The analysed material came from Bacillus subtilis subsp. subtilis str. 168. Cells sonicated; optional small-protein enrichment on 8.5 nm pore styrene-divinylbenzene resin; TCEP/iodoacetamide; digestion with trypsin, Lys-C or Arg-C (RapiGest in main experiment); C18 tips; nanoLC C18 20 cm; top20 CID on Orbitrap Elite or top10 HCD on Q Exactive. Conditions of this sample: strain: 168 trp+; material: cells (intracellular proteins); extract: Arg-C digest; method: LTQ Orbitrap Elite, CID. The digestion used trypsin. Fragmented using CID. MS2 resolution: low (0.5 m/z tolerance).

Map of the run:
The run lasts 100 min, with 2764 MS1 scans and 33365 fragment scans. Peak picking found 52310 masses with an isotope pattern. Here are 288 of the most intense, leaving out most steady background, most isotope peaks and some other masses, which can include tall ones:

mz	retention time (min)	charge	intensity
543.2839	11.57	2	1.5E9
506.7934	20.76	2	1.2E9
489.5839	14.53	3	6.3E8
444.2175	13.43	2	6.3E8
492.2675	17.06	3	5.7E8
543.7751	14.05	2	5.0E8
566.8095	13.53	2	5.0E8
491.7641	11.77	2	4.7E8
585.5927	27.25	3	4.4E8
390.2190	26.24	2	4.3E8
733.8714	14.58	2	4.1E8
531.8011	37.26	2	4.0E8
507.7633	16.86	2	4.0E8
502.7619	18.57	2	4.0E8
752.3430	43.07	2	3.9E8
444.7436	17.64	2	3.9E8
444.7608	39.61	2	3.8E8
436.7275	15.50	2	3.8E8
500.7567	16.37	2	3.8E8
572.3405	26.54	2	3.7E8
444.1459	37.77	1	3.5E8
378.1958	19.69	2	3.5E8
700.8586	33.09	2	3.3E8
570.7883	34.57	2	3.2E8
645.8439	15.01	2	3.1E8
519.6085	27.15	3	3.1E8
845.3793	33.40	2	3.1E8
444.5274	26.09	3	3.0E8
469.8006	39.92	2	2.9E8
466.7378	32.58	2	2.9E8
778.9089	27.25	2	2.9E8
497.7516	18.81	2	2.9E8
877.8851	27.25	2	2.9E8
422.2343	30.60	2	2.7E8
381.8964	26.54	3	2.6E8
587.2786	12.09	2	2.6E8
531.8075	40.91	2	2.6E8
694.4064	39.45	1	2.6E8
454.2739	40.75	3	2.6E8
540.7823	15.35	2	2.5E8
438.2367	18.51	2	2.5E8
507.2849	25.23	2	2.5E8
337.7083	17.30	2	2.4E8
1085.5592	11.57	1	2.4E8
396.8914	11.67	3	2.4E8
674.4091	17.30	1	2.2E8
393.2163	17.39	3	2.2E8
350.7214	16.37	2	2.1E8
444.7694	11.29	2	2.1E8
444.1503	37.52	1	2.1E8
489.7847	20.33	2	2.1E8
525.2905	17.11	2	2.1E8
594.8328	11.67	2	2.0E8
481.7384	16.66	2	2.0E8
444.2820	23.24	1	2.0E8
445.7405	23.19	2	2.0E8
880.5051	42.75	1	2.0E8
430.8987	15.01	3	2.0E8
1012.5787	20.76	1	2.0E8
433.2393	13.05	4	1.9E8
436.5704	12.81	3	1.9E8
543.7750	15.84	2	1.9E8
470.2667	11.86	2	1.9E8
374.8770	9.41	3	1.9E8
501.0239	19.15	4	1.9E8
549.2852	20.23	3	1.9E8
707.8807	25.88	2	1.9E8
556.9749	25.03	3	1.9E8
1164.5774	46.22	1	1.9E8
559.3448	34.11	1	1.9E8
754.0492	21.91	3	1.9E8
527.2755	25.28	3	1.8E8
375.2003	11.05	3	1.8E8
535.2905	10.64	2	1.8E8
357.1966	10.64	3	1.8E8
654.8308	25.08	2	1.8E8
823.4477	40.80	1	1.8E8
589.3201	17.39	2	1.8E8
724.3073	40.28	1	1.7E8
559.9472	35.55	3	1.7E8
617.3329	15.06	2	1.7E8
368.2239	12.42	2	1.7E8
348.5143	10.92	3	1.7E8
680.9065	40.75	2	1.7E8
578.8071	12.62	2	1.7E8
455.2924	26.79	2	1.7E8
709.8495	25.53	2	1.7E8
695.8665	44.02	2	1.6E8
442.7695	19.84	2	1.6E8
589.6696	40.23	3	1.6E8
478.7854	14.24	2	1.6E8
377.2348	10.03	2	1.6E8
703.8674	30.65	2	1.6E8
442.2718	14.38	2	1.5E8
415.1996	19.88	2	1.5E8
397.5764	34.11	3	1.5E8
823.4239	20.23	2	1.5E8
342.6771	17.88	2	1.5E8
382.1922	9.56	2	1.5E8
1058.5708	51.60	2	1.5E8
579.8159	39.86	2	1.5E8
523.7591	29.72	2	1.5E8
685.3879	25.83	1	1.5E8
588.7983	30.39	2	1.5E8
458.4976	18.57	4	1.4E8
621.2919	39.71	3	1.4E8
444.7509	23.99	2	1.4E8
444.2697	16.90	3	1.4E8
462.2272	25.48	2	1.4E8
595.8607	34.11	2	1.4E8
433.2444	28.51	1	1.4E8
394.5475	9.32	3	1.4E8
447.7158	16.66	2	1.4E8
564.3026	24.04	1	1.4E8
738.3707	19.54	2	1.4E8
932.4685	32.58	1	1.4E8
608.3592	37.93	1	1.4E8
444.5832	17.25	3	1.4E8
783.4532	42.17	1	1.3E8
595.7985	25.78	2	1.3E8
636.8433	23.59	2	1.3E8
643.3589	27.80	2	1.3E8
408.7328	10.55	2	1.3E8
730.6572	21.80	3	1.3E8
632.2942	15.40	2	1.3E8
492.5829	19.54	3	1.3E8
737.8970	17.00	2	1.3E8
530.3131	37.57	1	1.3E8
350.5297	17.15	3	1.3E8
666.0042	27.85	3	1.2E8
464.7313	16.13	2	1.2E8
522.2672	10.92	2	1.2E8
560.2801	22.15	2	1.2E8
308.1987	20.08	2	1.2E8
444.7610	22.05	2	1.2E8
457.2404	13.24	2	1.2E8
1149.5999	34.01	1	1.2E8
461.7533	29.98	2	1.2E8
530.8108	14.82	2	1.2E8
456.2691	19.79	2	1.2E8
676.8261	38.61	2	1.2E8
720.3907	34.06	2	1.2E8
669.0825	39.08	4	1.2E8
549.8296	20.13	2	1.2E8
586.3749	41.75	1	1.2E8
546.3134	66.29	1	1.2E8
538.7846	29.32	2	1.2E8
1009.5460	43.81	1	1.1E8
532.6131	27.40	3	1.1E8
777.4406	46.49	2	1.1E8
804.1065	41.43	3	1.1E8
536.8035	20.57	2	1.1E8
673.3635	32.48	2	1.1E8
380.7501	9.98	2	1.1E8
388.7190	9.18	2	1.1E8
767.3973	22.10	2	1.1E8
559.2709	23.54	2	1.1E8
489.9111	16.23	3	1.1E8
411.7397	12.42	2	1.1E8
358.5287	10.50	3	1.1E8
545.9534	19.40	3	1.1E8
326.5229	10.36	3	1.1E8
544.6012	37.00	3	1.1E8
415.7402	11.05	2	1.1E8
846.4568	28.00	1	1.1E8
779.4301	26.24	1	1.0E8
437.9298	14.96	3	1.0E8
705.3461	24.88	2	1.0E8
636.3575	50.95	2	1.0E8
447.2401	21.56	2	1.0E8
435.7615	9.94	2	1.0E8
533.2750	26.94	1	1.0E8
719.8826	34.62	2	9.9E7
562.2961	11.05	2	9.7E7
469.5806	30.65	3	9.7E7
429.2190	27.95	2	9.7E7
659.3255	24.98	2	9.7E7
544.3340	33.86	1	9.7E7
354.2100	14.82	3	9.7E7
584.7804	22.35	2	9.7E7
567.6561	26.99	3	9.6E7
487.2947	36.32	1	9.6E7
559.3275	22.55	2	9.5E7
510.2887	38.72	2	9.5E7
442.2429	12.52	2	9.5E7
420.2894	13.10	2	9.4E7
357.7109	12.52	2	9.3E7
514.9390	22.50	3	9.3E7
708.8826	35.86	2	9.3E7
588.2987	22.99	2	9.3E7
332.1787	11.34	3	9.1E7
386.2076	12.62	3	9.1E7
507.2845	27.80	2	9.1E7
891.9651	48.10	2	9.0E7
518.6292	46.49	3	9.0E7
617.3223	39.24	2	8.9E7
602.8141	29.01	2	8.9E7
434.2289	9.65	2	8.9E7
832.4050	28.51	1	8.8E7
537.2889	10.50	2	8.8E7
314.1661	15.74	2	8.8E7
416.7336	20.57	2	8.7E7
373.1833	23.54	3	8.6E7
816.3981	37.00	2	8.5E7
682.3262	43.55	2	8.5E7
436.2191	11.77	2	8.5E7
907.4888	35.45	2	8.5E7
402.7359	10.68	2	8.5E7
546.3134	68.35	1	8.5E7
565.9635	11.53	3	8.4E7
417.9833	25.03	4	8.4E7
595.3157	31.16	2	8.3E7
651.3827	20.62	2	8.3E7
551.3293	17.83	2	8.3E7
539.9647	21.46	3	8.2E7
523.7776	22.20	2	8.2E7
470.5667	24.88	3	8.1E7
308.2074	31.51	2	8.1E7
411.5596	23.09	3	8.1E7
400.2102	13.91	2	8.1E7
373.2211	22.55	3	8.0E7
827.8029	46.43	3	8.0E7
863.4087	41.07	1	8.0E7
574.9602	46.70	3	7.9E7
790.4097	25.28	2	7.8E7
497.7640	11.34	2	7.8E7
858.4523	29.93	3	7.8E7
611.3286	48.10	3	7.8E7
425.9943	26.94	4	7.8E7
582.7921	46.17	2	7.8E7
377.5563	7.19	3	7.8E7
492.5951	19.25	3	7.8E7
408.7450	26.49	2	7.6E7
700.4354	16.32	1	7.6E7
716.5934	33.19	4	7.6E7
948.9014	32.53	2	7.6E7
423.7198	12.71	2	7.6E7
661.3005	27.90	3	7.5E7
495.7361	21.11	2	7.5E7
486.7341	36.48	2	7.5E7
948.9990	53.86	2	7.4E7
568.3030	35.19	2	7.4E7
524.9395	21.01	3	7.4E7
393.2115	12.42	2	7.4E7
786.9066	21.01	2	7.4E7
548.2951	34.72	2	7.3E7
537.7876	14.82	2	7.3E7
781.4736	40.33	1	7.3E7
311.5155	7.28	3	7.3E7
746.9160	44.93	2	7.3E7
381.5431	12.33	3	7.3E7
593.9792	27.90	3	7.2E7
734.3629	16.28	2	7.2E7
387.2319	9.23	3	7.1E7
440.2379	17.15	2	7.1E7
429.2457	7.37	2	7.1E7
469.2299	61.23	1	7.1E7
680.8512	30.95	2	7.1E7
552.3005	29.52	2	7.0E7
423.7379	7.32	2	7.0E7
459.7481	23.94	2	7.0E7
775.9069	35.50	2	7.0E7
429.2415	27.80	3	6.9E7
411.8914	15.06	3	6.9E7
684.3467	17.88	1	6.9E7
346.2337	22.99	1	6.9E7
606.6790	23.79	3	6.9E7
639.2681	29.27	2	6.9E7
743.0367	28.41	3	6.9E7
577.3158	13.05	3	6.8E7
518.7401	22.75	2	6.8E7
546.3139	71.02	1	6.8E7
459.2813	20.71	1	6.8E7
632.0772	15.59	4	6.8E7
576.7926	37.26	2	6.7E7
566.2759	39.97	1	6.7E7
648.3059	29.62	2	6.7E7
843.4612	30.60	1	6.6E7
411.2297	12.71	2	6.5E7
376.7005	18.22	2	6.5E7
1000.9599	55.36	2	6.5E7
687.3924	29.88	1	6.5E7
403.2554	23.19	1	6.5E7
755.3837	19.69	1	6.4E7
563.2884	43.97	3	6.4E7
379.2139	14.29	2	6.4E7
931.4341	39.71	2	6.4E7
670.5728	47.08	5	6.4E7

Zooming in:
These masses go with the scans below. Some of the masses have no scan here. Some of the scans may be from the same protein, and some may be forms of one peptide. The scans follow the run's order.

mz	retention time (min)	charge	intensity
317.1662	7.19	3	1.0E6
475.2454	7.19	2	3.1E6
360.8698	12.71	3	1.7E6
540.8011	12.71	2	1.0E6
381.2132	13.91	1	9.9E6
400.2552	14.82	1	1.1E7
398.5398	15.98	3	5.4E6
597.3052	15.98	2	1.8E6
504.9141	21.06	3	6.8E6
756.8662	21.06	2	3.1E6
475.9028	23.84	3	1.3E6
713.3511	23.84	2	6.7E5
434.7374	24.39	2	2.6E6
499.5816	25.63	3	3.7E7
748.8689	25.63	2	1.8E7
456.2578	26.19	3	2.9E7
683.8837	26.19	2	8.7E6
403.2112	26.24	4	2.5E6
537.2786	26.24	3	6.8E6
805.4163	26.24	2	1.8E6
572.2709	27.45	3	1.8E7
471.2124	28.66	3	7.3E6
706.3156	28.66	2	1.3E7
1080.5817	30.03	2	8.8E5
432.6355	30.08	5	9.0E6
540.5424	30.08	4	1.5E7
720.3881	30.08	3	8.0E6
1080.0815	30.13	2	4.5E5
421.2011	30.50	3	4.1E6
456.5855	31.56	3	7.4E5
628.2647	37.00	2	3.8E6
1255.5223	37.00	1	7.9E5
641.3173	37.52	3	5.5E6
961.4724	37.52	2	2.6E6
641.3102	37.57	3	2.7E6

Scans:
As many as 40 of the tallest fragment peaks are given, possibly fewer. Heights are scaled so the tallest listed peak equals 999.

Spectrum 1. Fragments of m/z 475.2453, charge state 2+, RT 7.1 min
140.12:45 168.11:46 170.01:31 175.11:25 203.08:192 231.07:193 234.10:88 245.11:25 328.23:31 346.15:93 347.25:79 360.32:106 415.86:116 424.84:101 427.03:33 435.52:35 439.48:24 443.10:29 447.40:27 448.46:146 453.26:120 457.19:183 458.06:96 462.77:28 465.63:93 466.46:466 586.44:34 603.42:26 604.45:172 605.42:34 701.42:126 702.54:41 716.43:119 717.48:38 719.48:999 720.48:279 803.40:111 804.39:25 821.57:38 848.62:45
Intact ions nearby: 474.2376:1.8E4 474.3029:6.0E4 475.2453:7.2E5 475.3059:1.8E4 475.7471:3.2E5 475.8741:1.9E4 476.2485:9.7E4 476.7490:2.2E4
Ions assigned:
ion	m/z
a2	203.08
b2	231.07
y2	234.10
b3-H2O	328.23
b3	346.15
y6 2+	360.32
y7-H2O 2+	415.86
y7 2+	424.84
b4-H2O	457.19
precursor-H2O 2+	466.46
b5	603.42
y5	604.45
y5 isotope	605.42
y6-H2O	701.42
y6-H2O isotope	702.54
b6	716.43
b6 isotope	717.48
y6	719.48
y6 isotope	720.48
b7	803.40
b7 isotope	804.39
y7	848.62
Match: TEDEKISK [0.99]

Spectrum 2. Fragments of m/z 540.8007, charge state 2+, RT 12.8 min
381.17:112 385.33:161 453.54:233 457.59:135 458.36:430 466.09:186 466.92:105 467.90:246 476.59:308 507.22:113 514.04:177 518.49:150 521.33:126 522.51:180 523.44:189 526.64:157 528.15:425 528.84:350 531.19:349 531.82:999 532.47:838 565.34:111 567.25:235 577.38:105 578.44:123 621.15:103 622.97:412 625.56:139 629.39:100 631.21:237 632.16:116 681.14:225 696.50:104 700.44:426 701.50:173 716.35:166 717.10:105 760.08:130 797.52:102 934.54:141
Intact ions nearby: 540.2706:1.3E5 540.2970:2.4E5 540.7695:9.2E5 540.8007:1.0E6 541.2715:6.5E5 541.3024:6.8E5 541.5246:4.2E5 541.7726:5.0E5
Ions assigned:
ion	m/z
y3	381.17
b3	385.33
precursor-H2O 2+	531.82
b5	629.39
y6	696.50
b6	700.44
b6 isotope	701.50
b7	797.52
b8	934.54
Match: IRDFPAPHK [0.98]

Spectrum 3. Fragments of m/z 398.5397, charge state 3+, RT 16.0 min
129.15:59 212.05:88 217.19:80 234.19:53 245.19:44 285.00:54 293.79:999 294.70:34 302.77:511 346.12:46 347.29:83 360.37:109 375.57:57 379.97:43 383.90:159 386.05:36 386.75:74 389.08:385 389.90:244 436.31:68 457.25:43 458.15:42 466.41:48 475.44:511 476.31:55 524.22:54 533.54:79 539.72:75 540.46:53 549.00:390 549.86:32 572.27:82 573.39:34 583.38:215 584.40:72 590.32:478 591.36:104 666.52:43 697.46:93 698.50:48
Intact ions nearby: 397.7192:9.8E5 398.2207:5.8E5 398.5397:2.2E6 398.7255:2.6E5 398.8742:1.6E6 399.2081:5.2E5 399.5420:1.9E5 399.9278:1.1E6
Ions assigned:
ion	m/z
y1-H2O	129.15
a2 or y2-NH3	217.19
y2	234.19
b2	245.19
y5-H2O 2+	293.79
y5 2+	302.77
b3	346.12
y3	347.29
y6 2+ or b6 2+	360.37
y4 or y8 2+	475.44
y9 2+	549.00
b5-H2O	572.27
b5-H2O isotope	573.39
b5	590.32
b5 isotope	591.36
Match: PFTEDEKISK [0.99]

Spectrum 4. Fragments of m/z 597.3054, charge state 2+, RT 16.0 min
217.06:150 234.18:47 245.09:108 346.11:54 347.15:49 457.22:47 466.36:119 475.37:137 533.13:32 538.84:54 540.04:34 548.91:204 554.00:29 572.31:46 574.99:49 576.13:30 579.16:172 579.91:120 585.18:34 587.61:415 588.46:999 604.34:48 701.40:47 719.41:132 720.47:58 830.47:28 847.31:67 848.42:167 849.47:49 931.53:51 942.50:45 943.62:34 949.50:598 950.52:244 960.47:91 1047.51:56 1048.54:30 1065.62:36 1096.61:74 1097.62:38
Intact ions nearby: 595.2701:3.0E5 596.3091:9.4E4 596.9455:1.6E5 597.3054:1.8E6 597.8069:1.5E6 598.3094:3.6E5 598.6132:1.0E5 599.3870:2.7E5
The same neutral mass as scan 3, in a different charge state and at about the same time. The peaks in common include scan 3's b2, b3, y2 and y9 2+.
Ions assigned:
ion	m/z
a2 or y2-NH3	217.06
y2	234.18
b2	245.09
b3	346.11
b4-H2O	457.22
y8-H2O 2+	466.36
y4	475.37
y9 2+	548.91
b5-H2O	572.31
precursor-H2O 2+	588.46
y5	604.34
y6	719.41
y6 isotope	720.47
b7	847.31
y7	848.42
y7 isotope	849.47
y8-H2O	931.53
b8-H2O	942.50
b8-H2O isotope	943.62
y8	949.50
y8 isotope	950.52
b8	960.47
b9	1047.51
b9 isotope	1048.54
y9	1096.61
y9 isotope	1097.62
Match: PFTEDEKISK [0.99]

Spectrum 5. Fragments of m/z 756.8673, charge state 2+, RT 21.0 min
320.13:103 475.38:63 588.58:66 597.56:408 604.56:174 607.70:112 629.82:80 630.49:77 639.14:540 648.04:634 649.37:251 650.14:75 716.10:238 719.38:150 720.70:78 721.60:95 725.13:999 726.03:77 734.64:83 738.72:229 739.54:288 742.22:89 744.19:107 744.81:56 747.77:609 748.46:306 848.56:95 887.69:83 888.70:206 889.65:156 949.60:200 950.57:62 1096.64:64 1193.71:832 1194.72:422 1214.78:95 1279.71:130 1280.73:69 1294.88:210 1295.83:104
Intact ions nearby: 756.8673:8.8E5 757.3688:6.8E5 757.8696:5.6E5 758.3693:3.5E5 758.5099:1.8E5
Against scan 4, the neutral mass is about 319.12 Da heavier. The peaks in common include that scan's y5, y6, y7, y8 and y9. Moved by the same mass: scan 4's b8 to 1279.71 (b11 here).
Ions assigned:
ion	m/z
b3	320.13
y10-H2O 2+	588.58
y10 2+	597.56
y5	604.56
y11-H2O 2+	639.14
y11 2+	648.04
y6	719.38
y12 2+	721.60
precursor-H2O 2+	747.77
y7	848.56
y8	949.60
y8 isotope	950.57
y9	1096.64
y10	1193.71
y10 isotope	1194.72
b11	1279.71
b11 isotope	1280.73
y11	1294.88
y11 isotope	1295.83
Match: AM(ox)TPFTEDEKISK [0.99]

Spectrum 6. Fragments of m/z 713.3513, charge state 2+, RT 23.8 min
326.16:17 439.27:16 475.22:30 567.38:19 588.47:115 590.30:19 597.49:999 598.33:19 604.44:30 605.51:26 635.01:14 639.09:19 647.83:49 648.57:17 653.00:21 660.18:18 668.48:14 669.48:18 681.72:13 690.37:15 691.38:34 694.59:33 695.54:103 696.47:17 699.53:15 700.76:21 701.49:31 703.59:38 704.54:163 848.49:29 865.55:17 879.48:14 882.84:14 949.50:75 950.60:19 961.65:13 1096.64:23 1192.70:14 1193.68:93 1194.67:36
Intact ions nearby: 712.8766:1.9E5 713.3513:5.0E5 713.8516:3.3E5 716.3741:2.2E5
Relative to scan 4, the neutral mass is about 232.09 Da heavier. Recurring here: scan 4's y5, y7, y8 and y9.
Ions assigned:
ion	m/z
y10-H2O 2+ or b10-NH3 2+	588.47
y10 2+	597.49
y5	604.44
y11 2+	647.83
y6-H2O	701.49
precursor-H2O 2+	704.54
y7	848.49
y8	949.50
y8 isotope	950.60
y9	1096.64
y10	1193.68
y10 isotope	1194.67
Match: MTPFTEDEKISK [0.99]

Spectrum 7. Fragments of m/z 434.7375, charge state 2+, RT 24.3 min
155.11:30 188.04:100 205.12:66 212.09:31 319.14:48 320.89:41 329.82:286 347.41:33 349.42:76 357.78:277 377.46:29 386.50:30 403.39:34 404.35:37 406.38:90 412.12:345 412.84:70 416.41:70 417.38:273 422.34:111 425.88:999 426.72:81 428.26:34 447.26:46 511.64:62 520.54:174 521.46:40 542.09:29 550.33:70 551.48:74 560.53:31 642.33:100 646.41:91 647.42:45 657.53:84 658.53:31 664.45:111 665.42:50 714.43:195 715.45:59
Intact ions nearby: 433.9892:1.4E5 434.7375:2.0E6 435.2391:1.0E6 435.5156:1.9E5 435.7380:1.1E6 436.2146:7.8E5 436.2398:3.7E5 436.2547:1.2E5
Ions assigned:
ion	m/z
b2	155.11
y1	205.12
b3	212.09
y2	319.14
y6 2+	357.78
b5-H2O	404.35
y7 2+	406.38
b5	422.34
precursor-H2O 2+	425.88
y3	447.26
b6	550.33
b7-H2O	646.41
y5	657.53
y5 isotope	658.53
b7	664.45
b7 isotope	665.42
y6	714.43
y6 isotope	715.45
Match: GPGPLKNW [0.99]

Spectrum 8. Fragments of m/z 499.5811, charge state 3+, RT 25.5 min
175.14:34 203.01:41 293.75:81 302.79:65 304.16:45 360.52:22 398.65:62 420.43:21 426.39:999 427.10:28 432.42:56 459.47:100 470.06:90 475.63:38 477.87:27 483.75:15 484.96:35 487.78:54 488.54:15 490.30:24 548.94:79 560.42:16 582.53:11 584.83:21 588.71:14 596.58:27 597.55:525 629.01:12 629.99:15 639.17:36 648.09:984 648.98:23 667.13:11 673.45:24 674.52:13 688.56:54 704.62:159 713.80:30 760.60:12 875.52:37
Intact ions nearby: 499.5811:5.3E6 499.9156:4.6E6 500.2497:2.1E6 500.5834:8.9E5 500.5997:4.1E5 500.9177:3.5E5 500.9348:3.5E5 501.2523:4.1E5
Compared with scan 5, this peptide measures about 16.00 Da lighter. Recurring here: that scan's y10 2+ and y11 2+. Shifted by that mass: scan 5's b3 to 304.16.
Ions assigned:
ion	m/z
a2	175.14
b2	203.01
y5-H2O 2+	293.75
y5 2+	302.79
b3	304.16
y11-H2O 3+	426.39
y11 3+	432.42
y12-H2O 3+	470.06
y9 2+	548.94
y10 2+	597.55
y11 2+	648.09
y12-H2O 2+	704.62
Match: AMTPFTEDEKISK [0.99]

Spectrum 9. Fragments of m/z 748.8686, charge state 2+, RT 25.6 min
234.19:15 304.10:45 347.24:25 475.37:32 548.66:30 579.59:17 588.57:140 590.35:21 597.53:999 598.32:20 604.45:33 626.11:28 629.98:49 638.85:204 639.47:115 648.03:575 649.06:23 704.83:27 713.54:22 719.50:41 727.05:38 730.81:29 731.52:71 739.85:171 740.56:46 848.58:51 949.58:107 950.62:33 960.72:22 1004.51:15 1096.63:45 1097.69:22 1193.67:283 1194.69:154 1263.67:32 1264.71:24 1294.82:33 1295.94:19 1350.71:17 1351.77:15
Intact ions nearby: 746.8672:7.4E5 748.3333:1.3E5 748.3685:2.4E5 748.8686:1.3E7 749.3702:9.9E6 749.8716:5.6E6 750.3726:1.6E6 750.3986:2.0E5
Same neutral mass as scan 8, at another charge and at about the same time. The peaks in common include that scan's b3, y10 2+ and y11 2+.
Ions assigned:
ion	m/z
y2	234.19
b3	304.10
y3	347.24
y4	475.37
y10-H2O 2+	588.57
y10 2+	597.53
y5	604.45
y11-H2O 2+	638.85
y11 2+	648.03
y12 2+	713.54
y6	719.50
precursor-H2O 2+	739.85
y7	848.58
y8	949.58
y8 isotope	950.62
b9-H2O	1004.51
y9	1096.63
y9 isotope	1097.69
y10	1193.67
y10 isotope	1194.69
b11	1263.67
b11 isotope	1264.71
y11	1294.82
y11 isotope	1295.94
b12	1350.71
b12 isotope	1351.77
Match: AMTPFTEDEKISK [0.99]

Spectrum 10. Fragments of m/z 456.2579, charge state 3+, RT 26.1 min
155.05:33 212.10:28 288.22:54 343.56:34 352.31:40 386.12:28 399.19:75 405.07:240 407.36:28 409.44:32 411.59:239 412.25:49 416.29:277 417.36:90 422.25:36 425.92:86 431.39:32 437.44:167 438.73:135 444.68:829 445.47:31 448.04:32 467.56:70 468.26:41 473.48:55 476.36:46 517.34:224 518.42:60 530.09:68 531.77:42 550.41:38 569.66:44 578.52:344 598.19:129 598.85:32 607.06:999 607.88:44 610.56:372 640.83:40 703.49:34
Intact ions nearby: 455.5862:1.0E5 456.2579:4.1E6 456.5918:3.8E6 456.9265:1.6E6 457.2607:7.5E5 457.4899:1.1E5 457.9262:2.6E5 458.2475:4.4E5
Relative to scan 7, the neutral mass is about 498.29 Da heavier. Recurring here: that scan's b2, b3, b5 and b6. Moved by the same mass, divided by the ion's charge: that scan's y1 to 703.49 (y5 here), y6 2+ to 607.06 (y10 2+ here).
Ions assigned:
ion	m/z
b2	155.05
b3	212.10
y2	288.22
y10 3+	405.07
y6 2+	409.44
y3	416.29
y3 isotope	417.36
b5	422.25
b8 2+	425.92
y11 3+	437.44
y7 2+	473.48
b9 2+	476.36
y4	517.34
y4 isotope	518.42
y8 2+	530.09
b6	550.41
y9 2+	578.52
y10-H2O 2+ or y10-NH3 2+	598.19
y10 2+	607.06
y5	703.49
Match: GPGPLKNWTQIR [0.99]

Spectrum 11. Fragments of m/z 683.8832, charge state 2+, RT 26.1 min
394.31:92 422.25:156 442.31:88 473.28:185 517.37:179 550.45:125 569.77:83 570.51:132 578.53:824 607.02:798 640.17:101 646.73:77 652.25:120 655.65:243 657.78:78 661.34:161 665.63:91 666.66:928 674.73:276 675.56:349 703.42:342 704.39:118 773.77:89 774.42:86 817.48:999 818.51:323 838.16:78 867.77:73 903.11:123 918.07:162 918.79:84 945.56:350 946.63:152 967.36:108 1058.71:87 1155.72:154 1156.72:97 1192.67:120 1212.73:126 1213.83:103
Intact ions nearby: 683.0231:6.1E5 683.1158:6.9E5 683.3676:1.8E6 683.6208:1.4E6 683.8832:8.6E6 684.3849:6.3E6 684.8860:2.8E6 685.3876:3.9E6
The same neutral mass as scan 10, in a different charge state and at about the same time. Shared peaks include that scan's b5, b6, y4, y5, y7 2+, y9 2+ and y10 2+.
Ions assigned:
ion	m/z
a5	394.31
b5	422.25
y7 2+	473.28
y4	517.37
b6	550.45
y9 2+	578.53
y10 2+	607.02
y11 2+	655.65
precursor-H2O 2+	674.73
y5	703.42
y5 isotope	704.39
y6	817.48
y6 isotope	818.51
y7	945.56
y7 isotope	946.63
y8	1058.71
y9	1155.72
y9 isotope	1156.72
b11	1192.67
y10	1212.73
y10 isotope	1213.83
Match: GPGPLKNWTQIR [0.99]

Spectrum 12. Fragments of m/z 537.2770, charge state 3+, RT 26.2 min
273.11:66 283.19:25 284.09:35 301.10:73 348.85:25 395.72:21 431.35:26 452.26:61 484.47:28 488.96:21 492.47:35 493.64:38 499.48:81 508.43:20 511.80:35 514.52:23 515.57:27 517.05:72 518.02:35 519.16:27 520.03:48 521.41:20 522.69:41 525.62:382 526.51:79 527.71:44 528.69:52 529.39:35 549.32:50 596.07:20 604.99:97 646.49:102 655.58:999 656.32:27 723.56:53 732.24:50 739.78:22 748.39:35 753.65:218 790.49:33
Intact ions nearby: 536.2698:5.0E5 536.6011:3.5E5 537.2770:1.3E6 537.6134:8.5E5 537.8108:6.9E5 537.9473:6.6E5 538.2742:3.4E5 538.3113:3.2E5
Ions assigned:
ion	m/z
a2	273.11
b2	301.10
y6 2+	348.85
y4	452.26
y8 2+	484.47
y12 3+	499.48
y5	549.32
y10 2+	604.99
y11-H2O 2+	646.49
y11 2+	655.58
y12 2+	748.39
Match: NWTQIRDFPAPHK [0.99]

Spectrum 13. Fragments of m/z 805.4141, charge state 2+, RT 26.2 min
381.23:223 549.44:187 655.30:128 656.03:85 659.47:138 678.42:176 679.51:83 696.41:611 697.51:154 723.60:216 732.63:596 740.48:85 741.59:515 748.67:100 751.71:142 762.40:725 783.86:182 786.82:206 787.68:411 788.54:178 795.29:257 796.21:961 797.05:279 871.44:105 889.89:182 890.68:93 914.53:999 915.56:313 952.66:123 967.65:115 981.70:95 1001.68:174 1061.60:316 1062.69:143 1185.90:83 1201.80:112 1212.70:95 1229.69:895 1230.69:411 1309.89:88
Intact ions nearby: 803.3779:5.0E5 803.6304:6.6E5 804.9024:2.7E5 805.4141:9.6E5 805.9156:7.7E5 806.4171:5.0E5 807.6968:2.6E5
Compared with scan 2, the neutral mass is about 529.23 Da heavier. Shared peaks include scan 2's y3 and y6. Moved by the same mass: scan 2's b3 to 914.53 (b7 here), b6 to 1229.69 (b10 here).
Ions assigned:
ion	m/z
y3	381.23
y5	549.44
y6-H2O	678.42
y6-H2O isotope	679.51
y6	696.41
y6 isotope	697.51
b12 2+	732.63
y12 2+	748.67
precursor-H2O 2+	796.21
b7	914.53
b7 isotope	915.56
y8	967.65
b8	1061.60
b10-NH3	1212.70
b10	1229.69
b10 isotope	1230.69
y11	1309.89
Match: NWTQIRDFPAPHK [0.99]

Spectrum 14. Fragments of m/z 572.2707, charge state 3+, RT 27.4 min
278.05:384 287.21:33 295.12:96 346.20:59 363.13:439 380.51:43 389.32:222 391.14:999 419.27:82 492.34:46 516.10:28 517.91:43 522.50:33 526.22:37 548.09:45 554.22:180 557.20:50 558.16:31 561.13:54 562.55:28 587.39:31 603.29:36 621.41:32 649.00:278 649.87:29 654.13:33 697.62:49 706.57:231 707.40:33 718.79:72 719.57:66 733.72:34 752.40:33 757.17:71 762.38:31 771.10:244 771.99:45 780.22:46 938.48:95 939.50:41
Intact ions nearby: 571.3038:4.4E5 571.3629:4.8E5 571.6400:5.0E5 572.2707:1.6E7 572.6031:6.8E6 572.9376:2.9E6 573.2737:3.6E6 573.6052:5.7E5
Ions assigned:
ion	m/z
y6 2+	389.32
y3	391.14
b3	419.27
y4	492.34
b4-H2O	587.39
y5	621.41
y10 2+	649.00
y11 2+ or b11 2+	706.57
b5	752.40
b12 2+	771.10
b7	938.48
b7 isotope	939.50
Match: FRDWFADRETSER [0.99]

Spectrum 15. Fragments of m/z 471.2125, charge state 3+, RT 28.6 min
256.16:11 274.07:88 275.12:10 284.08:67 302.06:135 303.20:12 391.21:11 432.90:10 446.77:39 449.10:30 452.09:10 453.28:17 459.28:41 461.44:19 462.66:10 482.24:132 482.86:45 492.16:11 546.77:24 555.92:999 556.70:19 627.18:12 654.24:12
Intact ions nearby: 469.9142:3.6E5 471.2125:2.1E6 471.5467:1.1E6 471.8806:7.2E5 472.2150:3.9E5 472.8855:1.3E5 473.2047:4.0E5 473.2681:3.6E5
Ions assigned:
ion	m/z
a2	274.07
b2-H2O	284.08
b2	302.06
y7 2+	446.77
b3	449.10
y8 2+	482.24
y9 2+	555.92
Match: DWFADRETSER [0.99]

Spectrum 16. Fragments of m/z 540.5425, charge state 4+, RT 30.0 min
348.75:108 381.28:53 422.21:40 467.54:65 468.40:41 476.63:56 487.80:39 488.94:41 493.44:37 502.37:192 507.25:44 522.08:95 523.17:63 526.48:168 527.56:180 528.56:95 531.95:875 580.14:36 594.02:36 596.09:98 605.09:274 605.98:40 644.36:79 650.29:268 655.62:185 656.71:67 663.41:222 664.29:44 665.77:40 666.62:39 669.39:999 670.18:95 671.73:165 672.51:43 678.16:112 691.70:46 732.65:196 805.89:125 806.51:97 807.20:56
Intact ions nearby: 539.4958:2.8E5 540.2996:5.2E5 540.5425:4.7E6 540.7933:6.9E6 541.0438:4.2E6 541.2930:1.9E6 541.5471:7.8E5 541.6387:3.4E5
Compared with scan 12, the neutral mass is about 549.33 Da heavier. Shared peaks include scan 12's y6 2+, y10 2+ and y11 2+.
Ions assigned:
ion	m/z
y6 2+	348.75
y3	381.28
b5	422.21
y10 2+	605.09
y16 3+	650.29
y11 2+	655.62
y17 3+	669.39
b13 2+	732.65
b14 2+ or y13 2+	805.89
Match: GPGPLKNWTQIRDFPAPHK [0.99]

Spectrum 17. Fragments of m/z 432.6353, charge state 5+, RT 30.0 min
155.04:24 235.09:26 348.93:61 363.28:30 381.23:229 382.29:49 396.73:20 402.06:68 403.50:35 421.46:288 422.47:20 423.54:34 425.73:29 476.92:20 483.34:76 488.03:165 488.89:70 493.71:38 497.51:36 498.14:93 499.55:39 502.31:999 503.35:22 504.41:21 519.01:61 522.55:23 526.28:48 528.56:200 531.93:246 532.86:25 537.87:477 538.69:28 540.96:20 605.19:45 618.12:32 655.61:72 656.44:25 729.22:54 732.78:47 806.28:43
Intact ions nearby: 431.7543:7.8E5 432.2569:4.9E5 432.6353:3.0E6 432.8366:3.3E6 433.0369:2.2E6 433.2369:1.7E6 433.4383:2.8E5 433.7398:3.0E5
Ions assigned:
ion	m/z
b2	155.04
y3-H2O	363.28
y3	381.23
y3 isotope	382.29
b14 3+	537.87
y11 2+	655.61
Match: GPGPLKNWTQIRDFPAPHK [0.99]

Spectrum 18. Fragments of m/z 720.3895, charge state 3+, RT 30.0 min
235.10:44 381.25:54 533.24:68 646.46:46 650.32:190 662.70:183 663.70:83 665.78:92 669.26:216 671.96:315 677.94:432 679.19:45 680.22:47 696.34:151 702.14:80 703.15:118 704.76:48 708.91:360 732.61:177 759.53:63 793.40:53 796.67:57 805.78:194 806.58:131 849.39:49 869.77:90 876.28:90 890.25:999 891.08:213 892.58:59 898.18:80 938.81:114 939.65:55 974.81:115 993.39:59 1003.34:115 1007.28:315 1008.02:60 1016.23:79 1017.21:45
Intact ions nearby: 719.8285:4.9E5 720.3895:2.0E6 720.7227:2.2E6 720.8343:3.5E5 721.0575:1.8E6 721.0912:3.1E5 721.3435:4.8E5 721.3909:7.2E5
Same neutral mass as scan 16, at another charge and at about the same time. The peaks in common include scan 16's b13 2+, y3, y16 3+ and y17 3+.
Ions assigned:
ion	m/z
y3	381.25
b6-NH3	533.24
y16 3+	650.32
b12-H2O 2+ or b18-H2O 3+	665.78
y17 3+	669.26
b18 3+	671.96
y6	696.34
b13 2+	732.61
y7-H2O	793.40
y13 2+ or b14 2+	805.78
y14 2+	869.77
b16 2+	890.25
b17 2+	938.81
y16 2+	974.81
y17 2+	1003.34
b18 2+	1007.28
Match: GPGPLKNWTQIRDFPAPHK [0.90]

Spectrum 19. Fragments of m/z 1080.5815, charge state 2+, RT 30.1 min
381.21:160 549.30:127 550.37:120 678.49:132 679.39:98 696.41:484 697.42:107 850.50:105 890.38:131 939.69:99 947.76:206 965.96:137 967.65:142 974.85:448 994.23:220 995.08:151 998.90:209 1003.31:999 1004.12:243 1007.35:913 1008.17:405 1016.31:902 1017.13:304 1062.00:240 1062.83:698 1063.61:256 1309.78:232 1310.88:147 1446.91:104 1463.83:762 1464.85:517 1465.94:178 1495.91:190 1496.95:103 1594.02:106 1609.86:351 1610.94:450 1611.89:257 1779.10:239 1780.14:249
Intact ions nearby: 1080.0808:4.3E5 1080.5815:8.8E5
Ions assigned:
ion	m/z
y3	381.21
y5	549.30
b6	550.37
y6-H2O	678.49
y6	696.41
y6 isotope	697.42
b8	850.50
y8	967.65
y16 2+	974.85
y17-H2O 2+	994.23
y17 2+	1003.31
b18 2+	1007.35
y11	1309.78
y11 isotope	1310.88
b13-NH3	1446.91
b13	1463.83
b13 isotope	1464.85
y12	1495.91
y12 isotope	1496.95
y13	1609.86
b14	1610.94
b14 isotope	1611.89
b16	1779.10
b16 isotope	1780.14
Match: GPGPLKNWTQIRDFPAPHK via the M+1 peak [0.95]

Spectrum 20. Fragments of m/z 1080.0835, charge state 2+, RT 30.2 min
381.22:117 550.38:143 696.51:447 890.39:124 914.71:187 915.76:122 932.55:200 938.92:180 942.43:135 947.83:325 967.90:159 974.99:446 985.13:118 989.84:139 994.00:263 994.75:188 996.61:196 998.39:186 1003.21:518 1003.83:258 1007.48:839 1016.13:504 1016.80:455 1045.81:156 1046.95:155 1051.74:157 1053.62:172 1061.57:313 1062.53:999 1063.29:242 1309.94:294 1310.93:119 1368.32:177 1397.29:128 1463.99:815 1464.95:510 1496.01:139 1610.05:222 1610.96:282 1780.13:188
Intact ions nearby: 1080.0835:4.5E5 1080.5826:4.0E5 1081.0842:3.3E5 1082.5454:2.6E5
The same neutral mass as scan 18, in a different charge state and at about the same time. The peaks in common include that scan's b16 2+, b17 2+, b18 2+, y3, y6, y16 2+ and y17 2+.
Ions assigned:
ion	m/z
y3	381.22
b6	550.38
y6	696.51
b16 2+	890.39
b17 2+	938.92
y8	967.90
y16 2+	974.99
y17 2+	1003.21
b18 2+	1007.48
y18 2+ or a10	1051.74
y11	1309.94
y11 isotope	1310.93
b13	1463.99
b13 isotope	1464.95
y12	1496.01
y13	1610.05
b14	1610.96
Match: GPGPLKNWTQIRDFPAPHK [0.99]

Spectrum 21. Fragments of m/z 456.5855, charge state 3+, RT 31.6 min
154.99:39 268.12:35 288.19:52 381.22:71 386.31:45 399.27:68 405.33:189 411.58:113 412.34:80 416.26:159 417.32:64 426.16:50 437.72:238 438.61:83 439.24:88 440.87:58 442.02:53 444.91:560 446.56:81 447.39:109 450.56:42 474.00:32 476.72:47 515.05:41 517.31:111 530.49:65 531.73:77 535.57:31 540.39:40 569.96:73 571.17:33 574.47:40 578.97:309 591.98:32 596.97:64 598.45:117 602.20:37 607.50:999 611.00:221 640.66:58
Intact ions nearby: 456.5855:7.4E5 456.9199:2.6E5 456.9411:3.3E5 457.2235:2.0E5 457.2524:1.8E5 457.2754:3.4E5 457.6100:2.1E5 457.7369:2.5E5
Relative to scan 10, this peptide measures about 0.98 Da heavier. Recurring here: scan 10's b9 2+, y2, y3, y4, y8 2+, y9 2+, y10 2+ and y11 3+.
Ions assigned:
ion	m/z
b2	154.99
y2	288.19
y3	416.26
y11 3+	437.72
y7 2+	474.00
b9 2+	476.72
y4	517.31
y8 2+	530.49
y9 2+	578.97
y10-H2O 2+	598.45
y10 2+	607.50
Match: GPGPLKN(deam)WTQIR [0.95]

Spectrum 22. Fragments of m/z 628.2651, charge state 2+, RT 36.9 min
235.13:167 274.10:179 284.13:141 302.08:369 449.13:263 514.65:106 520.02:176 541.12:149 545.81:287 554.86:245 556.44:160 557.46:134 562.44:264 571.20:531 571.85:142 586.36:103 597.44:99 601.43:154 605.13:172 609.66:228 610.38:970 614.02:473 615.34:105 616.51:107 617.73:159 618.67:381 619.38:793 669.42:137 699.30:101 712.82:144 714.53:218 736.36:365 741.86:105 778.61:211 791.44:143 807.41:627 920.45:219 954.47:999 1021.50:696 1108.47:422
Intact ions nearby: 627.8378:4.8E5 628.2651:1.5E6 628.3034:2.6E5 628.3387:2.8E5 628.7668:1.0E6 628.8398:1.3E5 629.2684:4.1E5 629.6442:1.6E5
Ions assigned:
ion	m/z
y2	235.13
a2	274.10
b2-H2O	284.13
b2	302.08
b3	449.13
b9 2+	554.86
y9 2+	571.20
precursor-H2O 2+	619.38
y6	736.36
b6	791.44
y7	807.41
b7	920.45
y8	954.47
b8	1021.50
b9	1108.47
Match: DWFADRETSE [0.99]

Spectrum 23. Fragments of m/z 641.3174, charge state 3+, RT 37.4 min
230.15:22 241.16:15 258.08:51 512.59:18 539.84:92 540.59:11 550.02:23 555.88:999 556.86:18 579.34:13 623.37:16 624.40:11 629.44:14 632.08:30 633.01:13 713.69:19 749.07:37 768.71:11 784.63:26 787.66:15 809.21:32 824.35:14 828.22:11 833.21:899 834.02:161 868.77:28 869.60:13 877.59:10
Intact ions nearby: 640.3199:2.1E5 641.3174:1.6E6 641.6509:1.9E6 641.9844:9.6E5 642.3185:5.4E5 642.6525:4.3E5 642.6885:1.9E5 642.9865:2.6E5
Ions assigned:
ion	m/z
a2	230.15
b2	258.08
y9-H2O 2+	539.84
y15 3+	555.88
y13 2+	749.07
y14 2+	784.63
y15 2+	833.21
y16 2+	868.77
Match: WAPAAMTPFTEDEKISK [0.90]

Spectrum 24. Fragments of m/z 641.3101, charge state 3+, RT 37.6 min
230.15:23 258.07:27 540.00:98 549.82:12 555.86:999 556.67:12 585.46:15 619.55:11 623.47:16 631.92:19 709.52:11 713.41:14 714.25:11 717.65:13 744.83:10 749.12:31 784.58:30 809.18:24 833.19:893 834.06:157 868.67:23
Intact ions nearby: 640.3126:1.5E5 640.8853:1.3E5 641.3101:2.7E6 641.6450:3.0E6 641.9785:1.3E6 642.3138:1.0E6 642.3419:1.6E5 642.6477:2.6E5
Same precursor as scan 23 and at about the same time. Recurring here: scan 23's b2, y13 2+, y14 2+, y15 2+, y15 3+ and y16 2+.
Ions assigned:
ion	m/z
a2	230.15
b2	258.07
y9-H2O 2+	540.00
y15 3+	555.86
y13 2+	749.12
y14 2+	784.58
y15 2+	833.19
y16 2+	868.67
Match: WAPAAMTPFTEDEKISK [0.90]

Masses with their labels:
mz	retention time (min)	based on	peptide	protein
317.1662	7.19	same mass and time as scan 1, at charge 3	TEDEKISK	lutB
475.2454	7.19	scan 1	TEDEKISK	lutB
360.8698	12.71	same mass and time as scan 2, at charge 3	IRDFPAPHK	lutB
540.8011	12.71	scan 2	IRDFPAPHK	lutB
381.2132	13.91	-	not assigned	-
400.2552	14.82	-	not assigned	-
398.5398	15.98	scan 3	PFTEDEKISK	lutB
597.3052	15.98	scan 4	PFTEDEKISK	lutB
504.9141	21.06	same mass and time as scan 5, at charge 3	AM(ox)TPFTEDEKISK	lutB
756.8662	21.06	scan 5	AM(ox)TPFTEDEKISK	lutB
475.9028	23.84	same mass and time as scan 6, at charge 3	MTPFTEDEKISK	lutB
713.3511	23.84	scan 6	MTPFTEDEKISK	lutB
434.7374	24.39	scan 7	GPGPLKNW	lutB
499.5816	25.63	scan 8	AMTPFTEDEKISK	lutB
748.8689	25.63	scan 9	AMTPFTEDEKISK	lutB
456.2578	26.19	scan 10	GPGPLKNWTQIR	lutB
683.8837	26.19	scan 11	GPGPLKNWTQIR	lutB
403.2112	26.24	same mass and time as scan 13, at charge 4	NWTQIRDFPAPHK	lutB
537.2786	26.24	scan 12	NWTQIRDFPAPHK	lutB
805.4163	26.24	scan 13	NWTQIRDFPAPHK	lutB
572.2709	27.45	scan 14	FRDWFADRETSER	lutB
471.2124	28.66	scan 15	DWFADRETSER	lutB
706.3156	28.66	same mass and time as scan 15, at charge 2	DWFADRETSER	lutB
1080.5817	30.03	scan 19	GPGPLKNWTQIRDFPAPHK via the M+1 peak	lutB
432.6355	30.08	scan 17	GPGPLKNWTQIRDFPAPHK	lutB
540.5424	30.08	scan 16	GPGPLKNWTQIRDFPAPHK	lutB
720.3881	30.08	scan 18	GPGPLKNWTQIRDFPAPHK	lutB
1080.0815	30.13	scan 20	GPGPLKNWTQIRDFPAPHK	lutB
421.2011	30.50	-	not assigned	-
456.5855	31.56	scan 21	GPGPLKN(deam)WTQIR	lutB
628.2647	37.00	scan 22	DWFADRETSE	lutB
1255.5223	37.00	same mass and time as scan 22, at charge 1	DWFADRETSE	lutB
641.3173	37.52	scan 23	WAPAAMTPFTEDEKISK	lutB
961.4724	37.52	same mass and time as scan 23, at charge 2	WAPAAMTPFTEDEKISK	lutB
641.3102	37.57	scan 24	WAPAAMTPFTEDEKISK	lutB

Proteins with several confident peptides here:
- Scans 1, 2, 3, 4, 5, 6, 7, 8, 9, 10, 11, 12, 13, 14, 15, 16, 17, 18, 19, 20, 21, 22, 23 and 24: 13 peptides of Lactate utilization protein B (lutB, O07021). These scans cover residues 424-459 and 462-474 of its 479 residues.